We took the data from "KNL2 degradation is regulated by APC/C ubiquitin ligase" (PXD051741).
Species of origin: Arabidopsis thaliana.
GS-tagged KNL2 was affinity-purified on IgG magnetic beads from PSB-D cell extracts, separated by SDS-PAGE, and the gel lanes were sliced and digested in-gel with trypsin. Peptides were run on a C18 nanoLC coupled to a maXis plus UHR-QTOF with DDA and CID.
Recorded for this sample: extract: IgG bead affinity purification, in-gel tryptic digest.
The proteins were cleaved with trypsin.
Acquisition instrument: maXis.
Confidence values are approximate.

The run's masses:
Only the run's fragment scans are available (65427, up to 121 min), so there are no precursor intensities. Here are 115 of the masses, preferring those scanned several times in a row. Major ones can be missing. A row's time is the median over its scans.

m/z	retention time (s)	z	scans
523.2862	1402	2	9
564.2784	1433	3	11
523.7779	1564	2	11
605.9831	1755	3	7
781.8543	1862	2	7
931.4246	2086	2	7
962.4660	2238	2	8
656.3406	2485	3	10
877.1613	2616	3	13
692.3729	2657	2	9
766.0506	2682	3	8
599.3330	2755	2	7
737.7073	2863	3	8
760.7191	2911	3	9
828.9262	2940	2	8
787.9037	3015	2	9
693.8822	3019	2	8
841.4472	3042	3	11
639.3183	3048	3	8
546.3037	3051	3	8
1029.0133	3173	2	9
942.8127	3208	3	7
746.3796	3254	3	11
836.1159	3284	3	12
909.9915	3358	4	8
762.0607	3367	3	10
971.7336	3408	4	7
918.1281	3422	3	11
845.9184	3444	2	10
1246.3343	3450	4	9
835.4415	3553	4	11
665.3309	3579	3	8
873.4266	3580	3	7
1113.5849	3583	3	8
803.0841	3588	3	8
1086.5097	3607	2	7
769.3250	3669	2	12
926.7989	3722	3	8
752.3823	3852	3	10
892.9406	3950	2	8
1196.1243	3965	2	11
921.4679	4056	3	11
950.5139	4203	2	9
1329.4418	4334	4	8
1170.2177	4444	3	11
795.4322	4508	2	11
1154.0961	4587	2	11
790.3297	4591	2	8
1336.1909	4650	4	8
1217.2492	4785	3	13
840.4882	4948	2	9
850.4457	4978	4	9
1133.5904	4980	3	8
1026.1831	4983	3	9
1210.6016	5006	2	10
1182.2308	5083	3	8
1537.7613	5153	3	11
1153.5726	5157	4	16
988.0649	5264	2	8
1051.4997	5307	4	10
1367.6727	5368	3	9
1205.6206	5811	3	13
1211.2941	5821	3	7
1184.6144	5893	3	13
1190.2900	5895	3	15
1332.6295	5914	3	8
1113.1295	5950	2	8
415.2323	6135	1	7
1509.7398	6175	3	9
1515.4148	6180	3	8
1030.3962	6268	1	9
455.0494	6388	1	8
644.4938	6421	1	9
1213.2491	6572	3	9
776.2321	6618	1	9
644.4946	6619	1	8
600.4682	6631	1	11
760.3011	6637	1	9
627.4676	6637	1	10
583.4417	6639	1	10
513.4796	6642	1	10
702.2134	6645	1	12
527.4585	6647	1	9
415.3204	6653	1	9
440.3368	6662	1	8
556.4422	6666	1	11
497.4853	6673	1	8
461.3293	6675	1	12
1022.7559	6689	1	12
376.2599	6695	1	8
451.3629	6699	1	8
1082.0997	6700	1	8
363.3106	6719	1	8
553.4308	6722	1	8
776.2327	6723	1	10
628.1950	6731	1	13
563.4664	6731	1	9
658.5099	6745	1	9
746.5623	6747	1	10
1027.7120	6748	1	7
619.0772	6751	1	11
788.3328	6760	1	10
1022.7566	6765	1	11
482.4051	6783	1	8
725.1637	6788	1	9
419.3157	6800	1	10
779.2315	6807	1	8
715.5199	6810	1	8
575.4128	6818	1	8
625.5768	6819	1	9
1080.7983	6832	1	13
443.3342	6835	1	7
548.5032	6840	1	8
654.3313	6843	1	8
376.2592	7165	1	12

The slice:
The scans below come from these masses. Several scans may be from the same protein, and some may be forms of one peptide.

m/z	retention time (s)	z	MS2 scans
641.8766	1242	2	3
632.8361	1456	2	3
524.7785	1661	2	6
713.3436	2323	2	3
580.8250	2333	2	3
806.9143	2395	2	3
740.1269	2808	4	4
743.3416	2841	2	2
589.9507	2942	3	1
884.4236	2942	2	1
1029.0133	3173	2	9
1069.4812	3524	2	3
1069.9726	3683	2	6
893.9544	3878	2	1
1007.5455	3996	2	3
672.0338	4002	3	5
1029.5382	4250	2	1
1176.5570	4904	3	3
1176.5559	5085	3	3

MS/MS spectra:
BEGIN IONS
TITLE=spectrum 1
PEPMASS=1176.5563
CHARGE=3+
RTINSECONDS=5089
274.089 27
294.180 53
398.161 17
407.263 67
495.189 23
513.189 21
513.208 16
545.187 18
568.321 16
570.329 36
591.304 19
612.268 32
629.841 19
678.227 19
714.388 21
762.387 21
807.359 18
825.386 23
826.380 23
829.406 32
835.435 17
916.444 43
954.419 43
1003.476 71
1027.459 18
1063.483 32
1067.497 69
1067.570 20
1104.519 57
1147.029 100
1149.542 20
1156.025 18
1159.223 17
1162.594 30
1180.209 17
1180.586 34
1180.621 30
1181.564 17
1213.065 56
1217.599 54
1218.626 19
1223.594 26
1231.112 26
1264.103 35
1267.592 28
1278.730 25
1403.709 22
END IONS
Fragment annotation: 294.180 y2+ +FK | 407.263 y3+ +L | 570.329 y4+ +Y | 714.388 y6+ +GS | 829.406 y7+ +D | 916.444 y8+ +S | 1003.476 y9+ +S | 1104.519 y10+ +T | 1217.599 y11+ +L | 1403.709 y13+ +SV | 398.161 b5+ | 513.189 b6+ +D | 612.268 b7+ +V | 825.386 b9+ +NV | 954.419 b10+ +E | 1067.497 b11+ +L | 1180.586 b12+ +L | 1267.592 b13+ +S | 495.189 b6-H2O+ | 807.359 b9-H2O+ | 1162.594 b12-H2O+
Putative peptide: N(deam)GGPADVNVELLSSDGSEDPVASVLTSSDGSYLFK 0.95
Protein: Carbohydrate-binding-like fold (AXX17_At3g56640, A0A178VGR0)

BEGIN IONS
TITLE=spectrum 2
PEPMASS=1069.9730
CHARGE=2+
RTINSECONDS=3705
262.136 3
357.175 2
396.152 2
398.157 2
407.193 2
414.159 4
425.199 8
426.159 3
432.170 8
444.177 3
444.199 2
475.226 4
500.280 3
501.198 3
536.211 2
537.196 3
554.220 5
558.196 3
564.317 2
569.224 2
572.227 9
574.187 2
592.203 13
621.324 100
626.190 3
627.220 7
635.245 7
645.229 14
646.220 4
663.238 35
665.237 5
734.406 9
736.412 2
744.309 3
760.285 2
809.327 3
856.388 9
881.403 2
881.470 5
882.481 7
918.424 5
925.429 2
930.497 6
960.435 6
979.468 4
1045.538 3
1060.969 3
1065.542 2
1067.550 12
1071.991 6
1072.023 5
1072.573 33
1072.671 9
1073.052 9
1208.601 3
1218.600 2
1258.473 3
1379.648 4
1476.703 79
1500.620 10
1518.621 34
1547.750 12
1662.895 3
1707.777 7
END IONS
Fragment annotation: 262.136 y2+ +DK | 425.199 y3+ +Y | 621.324 y5+ +PV | 734.406 y6+ +I | 881.470 y7+ +F | 1379.648 y11+ | 1476.703 y12+ +P | 1547.750 y13+ +A | 1707.777 y14+ +C(cam) | 918.424 y15++ +Q | 432.170 b4+ | 592.203 b5+ +C(cam) | 663.238 b6+ +A | 760.285 b7+ +P | 1258.473 b11+ | 1518.621 b13+ +FI | 407.193 y3-H2O+ | 960.435 y16-NH3++ | 414.159 b4-H2O+ | 574.187 b5-H2O+ | 645.229 b6-H2O+ | 646.220 b6-NH3+ | 1500.620 b13-H2O+ | 635.245 a6+ | 1060.969 prec-H2O++
Putative peptide: DSTQC(cam)APN(deam)GYYFIPVYDK 0.60; or something unlisted 0.40
Protein: Carbohydrate-binding-like fold (AXX17_At3g56640, A0A178VGR0), if the peptide is right

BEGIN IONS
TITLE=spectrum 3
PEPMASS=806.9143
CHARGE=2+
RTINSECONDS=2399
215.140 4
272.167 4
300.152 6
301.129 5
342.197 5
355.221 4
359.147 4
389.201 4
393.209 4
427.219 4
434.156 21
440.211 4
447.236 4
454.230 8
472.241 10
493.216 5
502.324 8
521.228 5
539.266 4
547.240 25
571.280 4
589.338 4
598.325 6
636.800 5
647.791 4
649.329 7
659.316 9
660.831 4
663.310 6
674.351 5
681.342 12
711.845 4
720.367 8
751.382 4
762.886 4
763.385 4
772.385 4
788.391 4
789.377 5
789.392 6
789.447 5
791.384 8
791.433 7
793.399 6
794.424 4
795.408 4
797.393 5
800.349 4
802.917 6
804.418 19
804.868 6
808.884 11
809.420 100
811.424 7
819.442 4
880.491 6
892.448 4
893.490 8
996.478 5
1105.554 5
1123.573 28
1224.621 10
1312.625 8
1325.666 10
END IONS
Fragment annotation: 800.349 y7+ | 1123.573 y10+ +PLL | 1224.621 y11+ +T | 1325.666 y12+ +T | 763.385 y14++ +SI | 389.201 b4+ | 1105.554 y10-H2O+ | 472.241 b5-H2O+
Putative peptide: SSITTPLLHQSTDNV 0.90
Protein: Protein WALLS ARE THIN 1 (WAT1, Q94AP3)

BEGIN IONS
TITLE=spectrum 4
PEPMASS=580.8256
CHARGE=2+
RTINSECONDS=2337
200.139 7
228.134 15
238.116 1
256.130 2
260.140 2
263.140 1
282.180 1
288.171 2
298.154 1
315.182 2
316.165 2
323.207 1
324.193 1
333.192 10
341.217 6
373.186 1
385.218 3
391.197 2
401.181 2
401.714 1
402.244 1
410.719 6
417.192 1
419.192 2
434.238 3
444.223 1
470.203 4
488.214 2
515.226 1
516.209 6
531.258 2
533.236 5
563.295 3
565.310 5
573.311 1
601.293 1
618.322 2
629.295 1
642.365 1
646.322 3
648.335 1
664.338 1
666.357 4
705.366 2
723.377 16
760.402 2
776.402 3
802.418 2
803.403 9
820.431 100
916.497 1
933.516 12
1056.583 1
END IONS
Fragment annotation: 402.244 y3+ +NIR | 565.310 y4+ +Y | 666.357 y5+ +T | 723.377 y6+ +G | 820.431 y7+ +P | 410.719 y7++ | 933.516 y8+ +I | 228.134 b2+ +NI | 341.217 b3+ +I | 385.218 y3-NH3+ | 705.366 y6-H2O+ | 802.418 y7-H2O+ | 803.403 y7-NH3+ | 401.714 y7-H2O++ | 916.497 y8-NH3+ | 323.207 b3-H2O+ | 324.193 b3-NH3+ | 200.139 a2+ | 256.130 int PGT | 391.197 int YNI | 419.192 int PGTY | 533.236 int PGTYN | 646.322 int PGTYNI
Putative peptide: NIIPGTYNIR 0.99
Protein: Carbohydrate-binding-like fold (AXX17_At3g56640, A0A178VGR0)

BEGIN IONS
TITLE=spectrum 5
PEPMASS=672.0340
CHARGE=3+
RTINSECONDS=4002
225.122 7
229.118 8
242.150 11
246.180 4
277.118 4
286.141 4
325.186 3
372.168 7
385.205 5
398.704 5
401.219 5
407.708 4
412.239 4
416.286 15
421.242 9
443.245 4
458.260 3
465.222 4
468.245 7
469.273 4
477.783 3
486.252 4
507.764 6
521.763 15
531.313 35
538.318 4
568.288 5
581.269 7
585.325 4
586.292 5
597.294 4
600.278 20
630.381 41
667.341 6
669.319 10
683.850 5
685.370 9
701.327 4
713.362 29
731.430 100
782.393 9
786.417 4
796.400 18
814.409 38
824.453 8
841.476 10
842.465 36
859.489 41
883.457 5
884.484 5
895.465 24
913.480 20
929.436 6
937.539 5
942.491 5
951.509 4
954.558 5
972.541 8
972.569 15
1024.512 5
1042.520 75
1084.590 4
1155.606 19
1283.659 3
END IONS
Fragment annotation: 246.180 y2+ +VK | 416.286 y4+ +GL | 531.313 y5+ +D | 630.381 y6+ +V | 731.430 y7+ +T | 859.489 y8+ +Q | 972.569 y9+ +L | 229.118 b2+ +LD | 600.278 b5+ +FSH | 713.362 b6+ +I | 814.409 b7+ +T | 407.708 b7++ | 913.480 b8+ +V | 1042.520 b9+ +E | 521.763 b9++ | 1155.606 b10+ +L | 1283.659 b11+ +Q | 841.476 y8-H2O+ | 842.465 y8-NH3+ | 421.242 y8-H2O++ | 954.558 y9-H2O+ | 477.783 y9-H2O++ | 1084.590 y10-NH3+ | 884.484 y16-H2O++ | 942.491 y17-NH3++ | 796.400 b7-H2O+ | 398.704 b7-H2O++ | 895.465 b8-H2O+ | 1024.512 b9-H2O+ | 683.850 b12-H2O++ | 685.370 a6+ | 786.417 a7+ | 242.150 int LQ | 286.141 int DGL | 372.168 int FSH | 385.205 int VDGL
Putative peptide: LDFSHITVELQTVDGLVK 0.99
Protein: Carbohydrate-binding-like fold (AXX17_At3g56640, A0A178VGR0)

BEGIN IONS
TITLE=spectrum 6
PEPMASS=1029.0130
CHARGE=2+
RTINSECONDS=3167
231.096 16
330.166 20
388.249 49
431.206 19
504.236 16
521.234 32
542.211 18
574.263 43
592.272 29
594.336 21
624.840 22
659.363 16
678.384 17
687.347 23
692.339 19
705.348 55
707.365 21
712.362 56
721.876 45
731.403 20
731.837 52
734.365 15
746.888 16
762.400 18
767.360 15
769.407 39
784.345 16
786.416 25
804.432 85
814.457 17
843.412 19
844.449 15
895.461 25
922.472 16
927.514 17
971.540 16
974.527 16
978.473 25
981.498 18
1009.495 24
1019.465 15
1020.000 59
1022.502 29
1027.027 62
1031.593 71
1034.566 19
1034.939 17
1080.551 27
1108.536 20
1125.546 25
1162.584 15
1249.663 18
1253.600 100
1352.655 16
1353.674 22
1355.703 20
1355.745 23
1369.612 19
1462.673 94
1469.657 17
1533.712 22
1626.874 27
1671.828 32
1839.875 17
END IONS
Fragment annotation: 762.400 y8+ | 978.473 y10+ +TD | 1125.546 y11+ +F | 1253.600 y12+ +Q | 1352.655 y13+ +V | 521.234 b5+ | 592.272 b6+ +A | 705.348 b7+ +L | 804.432 b8+ +V | 1839.875 b18+ | 574.263 b6-H2O+ | 687.347 b7-H2O+ | 786.416 b8-H2O+ | 1162.584 b11-H2O+ | 1020.000 prec-H2O++
Putative peptide: TAGYQALVQFTDAETATAAK 0.90
Protein: hypothetical protein (AT9943_LOCUS22042, A0A7G2FK42)

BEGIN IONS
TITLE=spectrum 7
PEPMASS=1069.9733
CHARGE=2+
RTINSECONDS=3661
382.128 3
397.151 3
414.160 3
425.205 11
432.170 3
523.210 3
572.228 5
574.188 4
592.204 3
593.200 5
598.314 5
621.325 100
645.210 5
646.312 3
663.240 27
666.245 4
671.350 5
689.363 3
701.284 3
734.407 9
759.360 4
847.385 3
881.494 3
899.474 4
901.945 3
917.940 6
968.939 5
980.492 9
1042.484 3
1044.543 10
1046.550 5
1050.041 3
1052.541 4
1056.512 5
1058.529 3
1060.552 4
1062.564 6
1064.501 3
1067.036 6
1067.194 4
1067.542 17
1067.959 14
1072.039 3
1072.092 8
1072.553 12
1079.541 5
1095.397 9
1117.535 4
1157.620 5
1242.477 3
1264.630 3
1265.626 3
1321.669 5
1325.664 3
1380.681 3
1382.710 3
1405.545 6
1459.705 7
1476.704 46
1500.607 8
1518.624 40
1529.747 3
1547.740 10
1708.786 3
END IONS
Fragment annotation: 425.205 y3+ +YDK | 621.325 y5+ +PV | 734.407 y6+ +I | 881.494 y7+ +F | 1044.543 y8+ +Y | 1264.630 y10+ +GY | 1476.704 y12+ +PN(deam) | 1547.740 y13+ +A | 968.939 y16++ +TQC(cam) | 432.170 b4+ | 592.204 b5+ +C(cam) | 663.240 b6+ +A | 1095.397 b10+ | 1405.545 b12+ +YF | 1518.624 b13+ +I | 1459.705 y12-NH3+ | 1529.747 y13-H2O+ | 414.160 b4-H2O+ | 574.188 b5-H2O+ | 1500.607 b13-H2O+ | 1265.626 y10+ iso1
Putative peptide: DSTQC(cam)APN(deam)GYYFIPVYDK 0.95
Protein: Carbohydrate-binding-like fold (AXX17_At3g56640, A0A178VGR0)

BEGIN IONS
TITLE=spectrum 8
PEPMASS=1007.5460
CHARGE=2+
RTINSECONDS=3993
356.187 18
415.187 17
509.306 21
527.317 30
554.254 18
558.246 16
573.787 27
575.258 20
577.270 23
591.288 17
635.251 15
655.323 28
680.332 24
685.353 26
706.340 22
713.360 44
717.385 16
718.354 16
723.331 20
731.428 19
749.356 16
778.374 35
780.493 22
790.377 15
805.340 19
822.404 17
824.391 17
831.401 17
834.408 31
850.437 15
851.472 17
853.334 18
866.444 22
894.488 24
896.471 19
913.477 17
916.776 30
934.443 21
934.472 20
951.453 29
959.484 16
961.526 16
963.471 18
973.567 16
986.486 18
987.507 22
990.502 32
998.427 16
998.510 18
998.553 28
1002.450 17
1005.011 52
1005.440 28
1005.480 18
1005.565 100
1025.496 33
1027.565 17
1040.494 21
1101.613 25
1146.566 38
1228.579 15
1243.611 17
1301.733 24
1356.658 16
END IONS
Same neutral mass as scan 5, at another charge and at about the same time. Shared peaks include scan 5's b6+, b8+ and y7+.
Fragment annotation: 731.428 y7+ | 1101.613 y10+ +ELQ | 1301.733 y12+ +TV | 713.360 b6+ | 913.477 b8+ +TV
Putative peptide: LDFSHITVELQTVDGLVK 0.60; or something unlisted 0.40
Protein: Carbohydrate-binding-like fold (AXX17_At3g56640, A0A178VGR0), if the peptide is right

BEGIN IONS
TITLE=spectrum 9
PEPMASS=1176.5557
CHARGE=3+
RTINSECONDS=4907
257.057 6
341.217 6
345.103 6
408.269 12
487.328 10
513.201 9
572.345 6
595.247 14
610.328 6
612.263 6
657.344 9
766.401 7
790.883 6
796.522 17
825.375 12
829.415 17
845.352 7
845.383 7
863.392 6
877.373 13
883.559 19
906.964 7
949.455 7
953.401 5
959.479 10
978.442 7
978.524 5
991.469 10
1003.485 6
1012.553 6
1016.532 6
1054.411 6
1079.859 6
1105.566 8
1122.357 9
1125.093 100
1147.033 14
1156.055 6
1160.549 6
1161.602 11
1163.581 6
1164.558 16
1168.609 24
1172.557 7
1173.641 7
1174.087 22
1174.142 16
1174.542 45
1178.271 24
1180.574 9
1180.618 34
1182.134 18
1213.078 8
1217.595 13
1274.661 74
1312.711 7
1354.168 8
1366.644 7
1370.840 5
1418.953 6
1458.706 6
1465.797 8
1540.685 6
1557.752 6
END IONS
Fragment annotation: 829.415 y7+ | 1003.485 y9+ +SS | 1217.595 y11+ +LT | 1174.542 y23++ | 1458.706 y28++ | 513.201 b6+ | 612.263 b7+ +V | 825.375 b9+ +NV | 1180.574 b12+ +ELL | 949.455 y18-NH3++ | 595.247 b7-NH3+ | 1163.581 b12-NH3+
Putative peptide: N(deam)GGPADVNVELLSSDGSEDPVASVLTSSDGSYLFK 0.50; or something unlisted 0.50
Protein: Carbohydrate-binding-like fold (AXX17_At3g56640, A0A178VGR0), if the peptide is right

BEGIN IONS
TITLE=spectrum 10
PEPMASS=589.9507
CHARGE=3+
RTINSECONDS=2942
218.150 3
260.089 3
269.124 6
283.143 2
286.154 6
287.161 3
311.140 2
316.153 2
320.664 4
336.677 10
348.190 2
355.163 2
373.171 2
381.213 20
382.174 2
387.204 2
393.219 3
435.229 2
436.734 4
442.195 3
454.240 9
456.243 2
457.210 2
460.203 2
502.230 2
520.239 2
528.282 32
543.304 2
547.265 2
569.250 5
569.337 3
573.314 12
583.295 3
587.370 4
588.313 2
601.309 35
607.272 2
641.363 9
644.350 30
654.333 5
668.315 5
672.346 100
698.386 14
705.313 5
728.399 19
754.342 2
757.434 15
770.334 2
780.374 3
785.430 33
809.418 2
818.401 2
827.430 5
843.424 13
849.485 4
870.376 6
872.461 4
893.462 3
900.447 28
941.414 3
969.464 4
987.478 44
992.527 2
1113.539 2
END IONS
Fragment annotation: 381.213 y3+ +SFK | 528.282 y4+ +F | 641.363 y5+ +I | 698.386 y6+ +G | 827.430 y7+ +E | 569.250 b5+ | 668.315 b6+ +V | 870.376 b8+ +SD | 941.414 b9+ +A | 809.418 y7-H2O+
Putative peptide: SLC(cam)HAVSDAEGIFSFK 0.99
Protein: Carbohydrate-binding-like fold (AXX17_At3g56640, A0A178VGR0)

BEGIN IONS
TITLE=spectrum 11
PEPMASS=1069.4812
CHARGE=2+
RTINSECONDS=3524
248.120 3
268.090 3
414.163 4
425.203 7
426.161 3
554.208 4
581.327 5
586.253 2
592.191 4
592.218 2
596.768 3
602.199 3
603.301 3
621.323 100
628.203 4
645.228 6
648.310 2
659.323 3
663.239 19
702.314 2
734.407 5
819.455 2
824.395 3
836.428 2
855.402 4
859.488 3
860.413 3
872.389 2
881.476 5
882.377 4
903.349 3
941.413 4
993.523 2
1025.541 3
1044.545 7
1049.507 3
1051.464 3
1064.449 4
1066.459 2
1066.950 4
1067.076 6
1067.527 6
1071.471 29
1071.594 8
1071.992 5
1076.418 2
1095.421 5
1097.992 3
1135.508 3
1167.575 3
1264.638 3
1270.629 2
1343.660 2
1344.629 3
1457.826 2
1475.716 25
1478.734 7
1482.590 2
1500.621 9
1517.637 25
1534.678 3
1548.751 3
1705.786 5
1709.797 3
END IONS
Relative to scan 7, this peptide measures about 0.98 Da lighter. Recurring here: that scan's b6+, y3+, y5+, y6+, y7+ and y8+. Shifted by that mass: scan 7's b13+ to 1517.637, y12+ to 1475.716.
Fragment annotation: 425.203 y3+ +YDK | 621.323 y5+ +PV | 734.407 y6+ +I | 881.476 y7+ +F | 1044.545 y8+ +Y | 1475.716 y12+ | 663.239 b6+ | 1517.637 b13+ | 414.163 b4-H2O+ | 645.228 b6-H2O+ | 1076.418 b10-H2O+ | 1500.621 b13-NH3+
Putative peptide: DSTQC(cam)APNGYYFIPVYDK 0.90
Protein: Carbohydrate-binding-like fold (AXX17_At3g56640, A0A178VGR0)

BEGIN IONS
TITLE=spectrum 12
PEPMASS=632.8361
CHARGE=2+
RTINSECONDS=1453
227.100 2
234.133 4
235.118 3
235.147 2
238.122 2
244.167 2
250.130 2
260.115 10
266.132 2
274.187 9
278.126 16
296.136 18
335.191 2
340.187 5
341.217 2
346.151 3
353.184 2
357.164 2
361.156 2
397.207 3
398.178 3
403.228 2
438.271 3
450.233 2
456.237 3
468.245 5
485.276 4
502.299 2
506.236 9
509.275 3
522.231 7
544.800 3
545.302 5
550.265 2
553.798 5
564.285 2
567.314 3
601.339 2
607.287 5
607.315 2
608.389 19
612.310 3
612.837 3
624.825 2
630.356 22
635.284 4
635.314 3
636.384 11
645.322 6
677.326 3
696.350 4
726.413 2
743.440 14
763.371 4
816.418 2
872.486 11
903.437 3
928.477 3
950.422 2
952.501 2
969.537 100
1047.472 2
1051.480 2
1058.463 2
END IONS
Fragment annotation: 274.187 y2+ +VR | 403.228 y3+ +E | 502.299 y4+ +V | 630.356 y5+ +Q | 743.440 y6+ +L | 872.486 y7+ +E | 969.537 y8+ +P | 485.276 y8++ | 553.798 y9++ +H | 296.136 b3+ +ASH | 522.231 b5+ +PE | 635.314 b6+ +L | 763.371 b7+ +Q | 726.413 y6-NH3+ | 952.501 y8-NH3+ | 544.800 y9-H2O++ | 278.126 b3-H2O+ | 607.315 a6+ | 227.100 int PE | 235.118 int HP | 340.187 int PEL | 341.217 int LQV | 468.245 int PELQ | 567.314 int PELQV
Putative peptide: ASHPELQVEVR 0.99
Protein: Carbohydrate-binding-like fold (AXX17_At3g56640, A0A178VGR0)

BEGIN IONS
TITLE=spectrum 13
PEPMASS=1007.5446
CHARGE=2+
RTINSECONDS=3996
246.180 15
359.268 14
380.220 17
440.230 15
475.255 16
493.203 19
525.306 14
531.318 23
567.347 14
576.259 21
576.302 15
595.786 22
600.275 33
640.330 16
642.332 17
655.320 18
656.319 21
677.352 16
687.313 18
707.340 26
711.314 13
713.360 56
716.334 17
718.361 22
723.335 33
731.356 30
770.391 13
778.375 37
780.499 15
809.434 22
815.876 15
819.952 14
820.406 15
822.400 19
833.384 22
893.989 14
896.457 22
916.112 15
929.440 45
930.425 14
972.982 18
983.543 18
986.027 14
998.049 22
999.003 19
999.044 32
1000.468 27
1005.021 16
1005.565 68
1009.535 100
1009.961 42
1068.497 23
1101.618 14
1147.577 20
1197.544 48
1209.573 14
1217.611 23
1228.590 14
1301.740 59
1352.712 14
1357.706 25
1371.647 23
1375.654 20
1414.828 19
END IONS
The same neutral mass as scan 5, in a different charge state and at about the same time. The peaks in common include scan 5's b5+, b6+, y2+ and y5+.
Fragment annotation: 246.180 y2+ +VK | 359.268 y3+ +L | 531.318 y5+ +DG | 1101.618 y10+ | 1301.740 y12+ +TV | 1414.828 y13+ +I | 819.952 y15++ +SH | 600.275 b5+ | 713.360 b6+ +I | 642.332 b11++ | 999.044 prec-NH3++
Putative peptide: LDFSHITVELQTVDGLVK 0.90
Protein: Carbohydrate-binding-like fold (AXX17_At3g56640, A0A178VGR0)

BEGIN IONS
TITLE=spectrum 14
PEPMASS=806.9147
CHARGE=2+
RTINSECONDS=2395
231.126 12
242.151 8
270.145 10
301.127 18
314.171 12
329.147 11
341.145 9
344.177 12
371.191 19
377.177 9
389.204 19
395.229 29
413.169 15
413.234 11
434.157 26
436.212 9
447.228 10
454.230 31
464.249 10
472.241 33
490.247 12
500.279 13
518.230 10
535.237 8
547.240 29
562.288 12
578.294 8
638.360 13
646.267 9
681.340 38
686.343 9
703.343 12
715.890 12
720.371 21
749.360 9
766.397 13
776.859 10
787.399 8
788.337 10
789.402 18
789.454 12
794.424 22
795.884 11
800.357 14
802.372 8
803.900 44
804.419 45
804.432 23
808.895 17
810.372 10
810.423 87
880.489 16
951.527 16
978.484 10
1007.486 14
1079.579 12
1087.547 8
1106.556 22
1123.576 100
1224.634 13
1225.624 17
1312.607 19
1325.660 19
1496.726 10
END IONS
Same precursor as scan 3 and at about the same time. The peaks in common include that scan's b4+, y7+, y10+, y11+ and y12+.
Fragment annotation: 535.237 y5+ | 800.357 y7+ +HQ | 1123.576 y10+ +PLL | 562.288 y10++ | 1224.634 y11+ +T | 1325.660 y12+ +T | 389.204 b4+ | 490.247 b5+ +T | 329.147 y3-H2O+ | 646.267 y6-NH3+ | 1106.556 y10-NH3+ | 270.145 b3-H2O+ | 371.191 b4-H2O+ | 472.241 b5-H2O+
Putative peptide: SSITTPLLHQSTDNV 0.90
Protein: Protein WALLS ARE THIN 1 (WAT1, Q94AP3)

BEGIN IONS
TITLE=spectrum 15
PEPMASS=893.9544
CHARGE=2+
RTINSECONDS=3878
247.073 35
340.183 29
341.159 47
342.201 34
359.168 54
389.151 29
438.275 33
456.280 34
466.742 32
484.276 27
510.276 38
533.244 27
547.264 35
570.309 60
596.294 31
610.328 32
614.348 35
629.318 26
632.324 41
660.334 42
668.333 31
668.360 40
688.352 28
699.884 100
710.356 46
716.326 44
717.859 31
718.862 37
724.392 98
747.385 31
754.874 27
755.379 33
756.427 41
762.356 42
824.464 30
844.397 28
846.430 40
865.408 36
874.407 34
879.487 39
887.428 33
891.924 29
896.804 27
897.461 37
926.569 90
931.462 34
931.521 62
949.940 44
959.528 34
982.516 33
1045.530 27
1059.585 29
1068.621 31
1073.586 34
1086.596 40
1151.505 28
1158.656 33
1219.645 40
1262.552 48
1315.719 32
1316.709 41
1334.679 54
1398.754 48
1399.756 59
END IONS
Fragment annotation: 931.521 y9+ | 1059.585 y10+ +Q | 1398.754 y13+ +PEL | 699.884 y13++ | 247.073 b2+ +DM | 389.151 b4+ +AA | 1399.756 y13+ iso1
Putative peptide: DMAAPELQSLAATALER 0.90
Protein: ER membrane protein complex subunit 2 (AT9943_LOCUS10125, A0A7G2EFN1)

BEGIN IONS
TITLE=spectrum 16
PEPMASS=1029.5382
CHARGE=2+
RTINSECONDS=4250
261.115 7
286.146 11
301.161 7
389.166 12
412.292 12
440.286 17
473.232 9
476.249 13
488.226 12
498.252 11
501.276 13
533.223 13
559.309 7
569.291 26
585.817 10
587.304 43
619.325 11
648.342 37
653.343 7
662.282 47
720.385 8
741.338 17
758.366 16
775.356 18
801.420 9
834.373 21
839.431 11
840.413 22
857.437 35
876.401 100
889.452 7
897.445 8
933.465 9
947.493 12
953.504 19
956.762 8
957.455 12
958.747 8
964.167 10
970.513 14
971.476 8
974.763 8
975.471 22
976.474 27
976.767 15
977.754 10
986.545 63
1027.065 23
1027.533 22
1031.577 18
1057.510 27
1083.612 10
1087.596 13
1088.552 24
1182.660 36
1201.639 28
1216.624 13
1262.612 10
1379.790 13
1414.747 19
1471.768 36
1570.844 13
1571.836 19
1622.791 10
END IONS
Fragment annotation: 533.223 y5+ | 662.282 y6+ +E | 775.356 y7+ +I | 876.401 y8+ +T | 975.471 y9+ +V | 1088.552 y10+ +L | 1201.639 y11+ +L | 1414.747 y13+ +NV | 1471.768 y14+ +G | 1570.844 y15+ +V | 389.166 b4+ | 488.226 b5+ +V | 587.304 b6+ +V | 758.366 b8+ +GN | 857.437 b9+ +V | 970.513 b10+ +L | 1083.612 b11+ +L | 1182.660 b12+ +V | 957.455 y9-H2O+ | 569.291 b6-H2O+ | 741.338 b8-NH3+ | 839.431 b9-H2O+ | 840.413 b9-NH3+ | 953.504 b10-NH3+ | 1379.790 b14-NH3+ | 559.309 a6+ | 440.286 int NVLL | 976.474 y9+ iso1 | 1571.836 y15+ iso1
Putative peptide: TTADVVGNVLLVTIEGDDAR 0.99
Protein: hypothetical protein (AT9943_LOCUS22042, A0A7G2FK42)

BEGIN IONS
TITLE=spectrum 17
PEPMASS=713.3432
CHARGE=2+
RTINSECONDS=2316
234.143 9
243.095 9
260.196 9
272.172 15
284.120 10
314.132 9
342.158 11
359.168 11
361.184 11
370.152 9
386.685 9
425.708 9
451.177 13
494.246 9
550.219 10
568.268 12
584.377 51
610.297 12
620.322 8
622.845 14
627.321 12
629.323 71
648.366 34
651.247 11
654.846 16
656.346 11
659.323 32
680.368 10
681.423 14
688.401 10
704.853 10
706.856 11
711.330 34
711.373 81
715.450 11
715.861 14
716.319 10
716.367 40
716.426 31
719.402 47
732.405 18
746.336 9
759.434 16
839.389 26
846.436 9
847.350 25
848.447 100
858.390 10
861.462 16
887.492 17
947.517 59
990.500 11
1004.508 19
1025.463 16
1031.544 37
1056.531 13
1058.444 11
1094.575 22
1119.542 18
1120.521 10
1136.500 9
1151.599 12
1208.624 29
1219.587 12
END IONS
Fragment annotation: 648.366 y6+ | 719.402 y7+ +A | 848.447 y8+ +E | 947.517 y9+ +V | 1094.575 y10+ +F | 1151.599 y11+ +G | 1208.624 y12+ +G | 361.184 int GGFV
Putative peptide: GC(cam)GGFVEASSSLVR 0.99
Protein: Carbohydrate-binding-like fold (AXX17_At3g56640, A0A178VGR0)

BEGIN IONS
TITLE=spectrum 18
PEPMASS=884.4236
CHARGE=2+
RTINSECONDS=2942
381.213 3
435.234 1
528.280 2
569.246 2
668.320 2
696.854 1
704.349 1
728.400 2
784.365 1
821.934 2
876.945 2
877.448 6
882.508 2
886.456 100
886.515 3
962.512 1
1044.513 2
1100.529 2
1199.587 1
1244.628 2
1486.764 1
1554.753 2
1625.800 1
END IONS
The same neutral mass as scan 10, at another charge and at about the same time. Recurring here: that scan's b5+, b6+, y3+ and y4+.
Fragment annotation: 381.213 y3+ +SFK | 528.280 y4+ +F | 1100.529 y10+ | 1199.587 y11+ +V | 704.349 y13++ +HA | 784.365 y14++ +C(cam) | 569.246 b5+ | 668.320 b6+ +V
Putative peptide: SLC(cam)HAVSDAEGIFSFK 0.90
Protein: Carbohydrate-binding-like fold (AXX17_At3g56640, A0A178VGR0)

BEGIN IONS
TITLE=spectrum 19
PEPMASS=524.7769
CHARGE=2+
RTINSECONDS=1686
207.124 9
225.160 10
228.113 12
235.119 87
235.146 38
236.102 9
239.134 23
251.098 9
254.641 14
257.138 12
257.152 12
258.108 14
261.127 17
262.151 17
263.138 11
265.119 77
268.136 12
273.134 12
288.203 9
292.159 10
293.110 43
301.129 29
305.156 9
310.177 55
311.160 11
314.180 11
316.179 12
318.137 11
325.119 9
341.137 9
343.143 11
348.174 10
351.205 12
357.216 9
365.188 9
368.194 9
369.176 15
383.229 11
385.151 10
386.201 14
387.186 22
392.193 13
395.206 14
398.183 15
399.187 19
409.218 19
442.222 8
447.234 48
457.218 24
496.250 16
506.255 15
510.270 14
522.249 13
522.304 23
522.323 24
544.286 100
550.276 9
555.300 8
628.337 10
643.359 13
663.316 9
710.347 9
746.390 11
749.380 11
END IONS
Fragment annotation: 310.177 y2+ +YK | 447.234 y3+ +H | 544.286 y4+ +P | 643.359 y5+ +V | 293.110 b2+ +YE | 265.119 a2+ | 398.183 int PHY
Putative peptide: YELVPHYK 0.98
Protein: Carbohydrate-binding-like fold (AXX17_At3g56640, A0A178VGR0)

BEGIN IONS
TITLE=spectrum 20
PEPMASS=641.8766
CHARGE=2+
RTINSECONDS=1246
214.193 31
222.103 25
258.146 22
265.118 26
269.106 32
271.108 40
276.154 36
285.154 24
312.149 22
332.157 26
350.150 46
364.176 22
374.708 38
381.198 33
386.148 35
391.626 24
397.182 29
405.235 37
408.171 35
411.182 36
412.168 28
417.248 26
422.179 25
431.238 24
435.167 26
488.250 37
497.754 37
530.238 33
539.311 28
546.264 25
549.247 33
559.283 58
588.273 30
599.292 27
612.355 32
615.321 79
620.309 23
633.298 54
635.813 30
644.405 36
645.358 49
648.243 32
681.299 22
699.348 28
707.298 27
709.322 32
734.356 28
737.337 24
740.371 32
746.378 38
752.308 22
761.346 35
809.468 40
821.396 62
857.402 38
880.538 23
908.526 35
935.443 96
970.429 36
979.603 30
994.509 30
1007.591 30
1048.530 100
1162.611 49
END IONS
Fragment annotation: 276.154 y2+ +EK | 644.405 y6+ | 809.468 b8+ | 405.235 b8++ | 908.526 b9+ +V | 1007.591 b10+ +V | 258.146 y2-H2O+ | 880.538 a9+ | 979.603 a10+
Putative peptide: RPTGQVVAVVEK 0.90
Protein: Inactive exonuclease DIS3L2 (SOV, Q0WPN0)

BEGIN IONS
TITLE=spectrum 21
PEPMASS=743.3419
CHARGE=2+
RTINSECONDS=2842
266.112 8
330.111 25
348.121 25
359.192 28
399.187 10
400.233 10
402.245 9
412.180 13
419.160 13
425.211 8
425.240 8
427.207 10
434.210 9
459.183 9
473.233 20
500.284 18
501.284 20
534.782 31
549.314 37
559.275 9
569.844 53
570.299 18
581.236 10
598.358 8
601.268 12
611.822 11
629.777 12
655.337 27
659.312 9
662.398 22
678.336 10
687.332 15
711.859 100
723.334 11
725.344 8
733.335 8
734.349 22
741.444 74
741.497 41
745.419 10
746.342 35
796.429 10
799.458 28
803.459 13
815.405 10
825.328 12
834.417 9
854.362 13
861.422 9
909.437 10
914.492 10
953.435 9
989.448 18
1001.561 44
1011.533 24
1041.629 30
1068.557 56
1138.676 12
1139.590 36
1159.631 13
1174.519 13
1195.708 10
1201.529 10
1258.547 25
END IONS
Fragment annotation: 359.192 y3+ +PDK | 473.233 y4+ +N | 659.312 y5+ +W | 746.342 y6+ +S | 989.448 y8+ +GW | 1201.529 y10+ +PD | 601.268 y10++ | 1258.547 y11+ +G | 629.777 y11++
Putative peptide: INGPDGWSWNPDK 0.99
Protein: Carbohydrate-binding-like fold (AXX17_At3g56640, A0A178VGR0)

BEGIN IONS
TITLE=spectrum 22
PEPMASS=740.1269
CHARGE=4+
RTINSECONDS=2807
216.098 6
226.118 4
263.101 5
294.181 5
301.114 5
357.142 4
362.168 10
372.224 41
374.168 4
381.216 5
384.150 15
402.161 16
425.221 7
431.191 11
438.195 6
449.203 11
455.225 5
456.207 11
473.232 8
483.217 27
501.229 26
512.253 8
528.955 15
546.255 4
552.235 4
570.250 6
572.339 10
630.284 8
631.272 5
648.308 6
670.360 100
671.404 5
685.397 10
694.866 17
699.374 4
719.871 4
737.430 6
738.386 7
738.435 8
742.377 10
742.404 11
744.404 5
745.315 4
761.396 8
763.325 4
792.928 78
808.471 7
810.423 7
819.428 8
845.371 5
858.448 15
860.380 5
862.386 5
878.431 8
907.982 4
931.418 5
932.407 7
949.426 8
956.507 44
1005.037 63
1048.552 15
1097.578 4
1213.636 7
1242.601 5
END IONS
Fragment annotation: 372.224 y3+ +PQK | 572.339 y5+ +TV | 671.404 y6+ +V | 808.471 y7+ +H | 694.866 y12++ | 744.404 y13++ +V | 792.928 y14++ +P | 528.955 y14+++ | 858.448 y15++ +M | 907.982 y16++ +V | 956.507 y17++ +P | 1005.037 y18++ +P | 670.360 y18+++ | 1048.552 y19++ +S | 699.374 y19+++ | 301.114 b3+ +GEN | 402.161 b4+ +T | 501.229 b5+ +V | 763.325 b7+ +FD | 862.386 b8+ +V | 949.426 b9+ +S | 1242.601 b12+ +PPV | 384.150 b4-H2O+ | 483.217 b5-H2O+ | 630.284 b6-H2O+ | 631.272 b6-NH3+ | 745.315 b7-H2O+ | 845.371 b8-NH3+ | 931.418 b9-H2O+ | 932.407 b9-NH3+ | 374.168 a4+ | 473.232 a5+ | 216.098 int NT | 226.118 int PQ | 263.101 int FD | 294.181 int PPV | 362.168 int VFD | 425.221 int PPVM | 449.203 int FDVS
Putative peptide: GENTVFDVSPPVMPVSVEHQHVTVPQK 0.99
Protein: Carbohydrate-binding-like fold (AXX17_At3g56640, A0A178VGR0)

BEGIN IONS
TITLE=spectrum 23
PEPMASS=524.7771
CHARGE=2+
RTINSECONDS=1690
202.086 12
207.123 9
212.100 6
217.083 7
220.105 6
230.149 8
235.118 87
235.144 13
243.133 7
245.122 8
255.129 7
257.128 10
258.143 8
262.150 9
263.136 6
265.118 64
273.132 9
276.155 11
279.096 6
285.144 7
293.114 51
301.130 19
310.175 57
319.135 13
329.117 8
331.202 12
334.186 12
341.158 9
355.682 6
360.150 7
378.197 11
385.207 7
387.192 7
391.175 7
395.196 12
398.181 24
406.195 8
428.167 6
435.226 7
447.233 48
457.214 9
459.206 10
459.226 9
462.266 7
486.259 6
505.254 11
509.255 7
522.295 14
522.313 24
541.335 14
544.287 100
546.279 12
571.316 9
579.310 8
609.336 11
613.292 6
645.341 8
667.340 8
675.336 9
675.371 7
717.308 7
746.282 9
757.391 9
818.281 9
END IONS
The same precursor as scan 19 and at about the same time. The peaks in common include that scan's b2+, y2+, y3+ and y4+.
Fragment annotation: 310.175 y2+ +YK | 447.233 y3+ +H | 544.287 y4+ +P | 293.114 b2+ +YE | 406.195 b3+ +L | 265.118 a2+ | 378.197 a3+ | 334.186 int VPH | 398.181 int PHY
Putative peptide: YELVPHYK 0.90
Protein: Carbohydrate-binding-like fold (AXX17_At3g56640, A0A178VGR0)

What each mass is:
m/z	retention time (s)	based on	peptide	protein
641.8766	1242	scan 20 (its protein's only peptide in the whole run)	RPTGQVVAVVEK	SOV (rests on one peptide)
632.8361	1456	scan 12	ASHPELQVEVR	Carbohydrate-binding-like fold (A0A178VGR0)
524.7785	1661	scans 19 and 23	YELVPHYK	Carbohydrate-binding-like fold (A0A178VGR0)
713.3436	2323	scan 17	GC(cam)GGFVEASSSLVR	Carbohydrate-binding-like fold (A0A178VGR0)
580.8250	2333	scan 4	NIIPGTYNIR	Carbohydrate-binding-like fold (A0A178VGR0)
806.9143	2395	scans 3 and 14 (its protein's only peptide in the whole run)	SSITTPLLHQSTDNV	WAT1 (rests on one peptide)
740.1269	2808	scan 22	GENTVFDVSPPVMPVSVEHQHVTVPQK	Carbohydrate-binding-like fold (A0A178VGR0)
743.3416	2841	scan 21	INGPDGWSWNPDK	Carbohydrate-binding-like fold (A0A178VGR0)
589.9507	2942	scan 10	SLC(cam)HAVSDAEGIFSFK	Carbohydrate-binding-like fold (A0A178VGR0)
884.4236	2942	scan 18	SLC(cam)HAVSDAEGIFSFK	Carbohydrate-binding-like fold (A0A178VGR0)
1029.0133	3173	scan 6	TAGYQALVQFTDAETATAAK	hypothetical protein (A0A7G2FK42)
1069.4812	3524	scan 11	DSTQC(cam)APNGYYFIPVYDK	Carbohydrate-binding-like fold (A0A178VGR0)
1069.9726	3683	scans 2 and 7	DSTQC(cam)APN(deam)GYYFIPVYDK	Carbohydrate-binding-like fold (A0A178VGR0)
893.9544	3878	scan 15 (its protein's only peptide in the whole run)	DMAAPELQSLAATALER	ER membrane protein complex subunit 2 (A0A7G2EFN1) (rests on one peptide)
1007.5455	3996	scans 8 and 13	LDFSHITVELQTVDGLVK	Carbohydrate-binding-like fold (A0A178VGR0)
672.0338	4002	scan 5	LDFSHITVELQTVDGLVK	Carbohydrate-binding-like fold (A0A178VGR0)
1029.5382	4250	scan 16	TTADVVGNVLLVTIEGDDAR	hypothetical protein (A0A7G2FK42)
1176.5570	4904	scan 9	N(deam)GGPADVNVELLSSDGSEDPVASVLTSSDGSYLFK (only a guess)	Carbohydrate-binding-like fold (A0A178VGR0), if the peptide is right
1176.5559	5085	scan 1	N(deam)GGPADVNVELLSSDGSEDPVASVLTSSDGSYLFK	Carbohydrate-binding-like fold (A0A178VGR0)

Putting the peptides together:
- Scans 1, 4, 5, 7, 10, 11, 12, 13, 17, 18, 19, 21, 22 and 23: 10 peptides of Carbohydrate-binding-like fold (AXX17_At3g56640, A0A178VGR0). These scans cover residues 31-44, 53-88, 95-107, 149-204, 270-285 and 292-326 of its 1197 residues. Scans 2, 8 and 9 may belong here too.
- Scans 6 and 16: 2 peptides of hypothetical protein (AT9943_LOCUS22042, A0A7G2FK42). These scans cover residues 104-123 and 149-168 of its 1183 residues.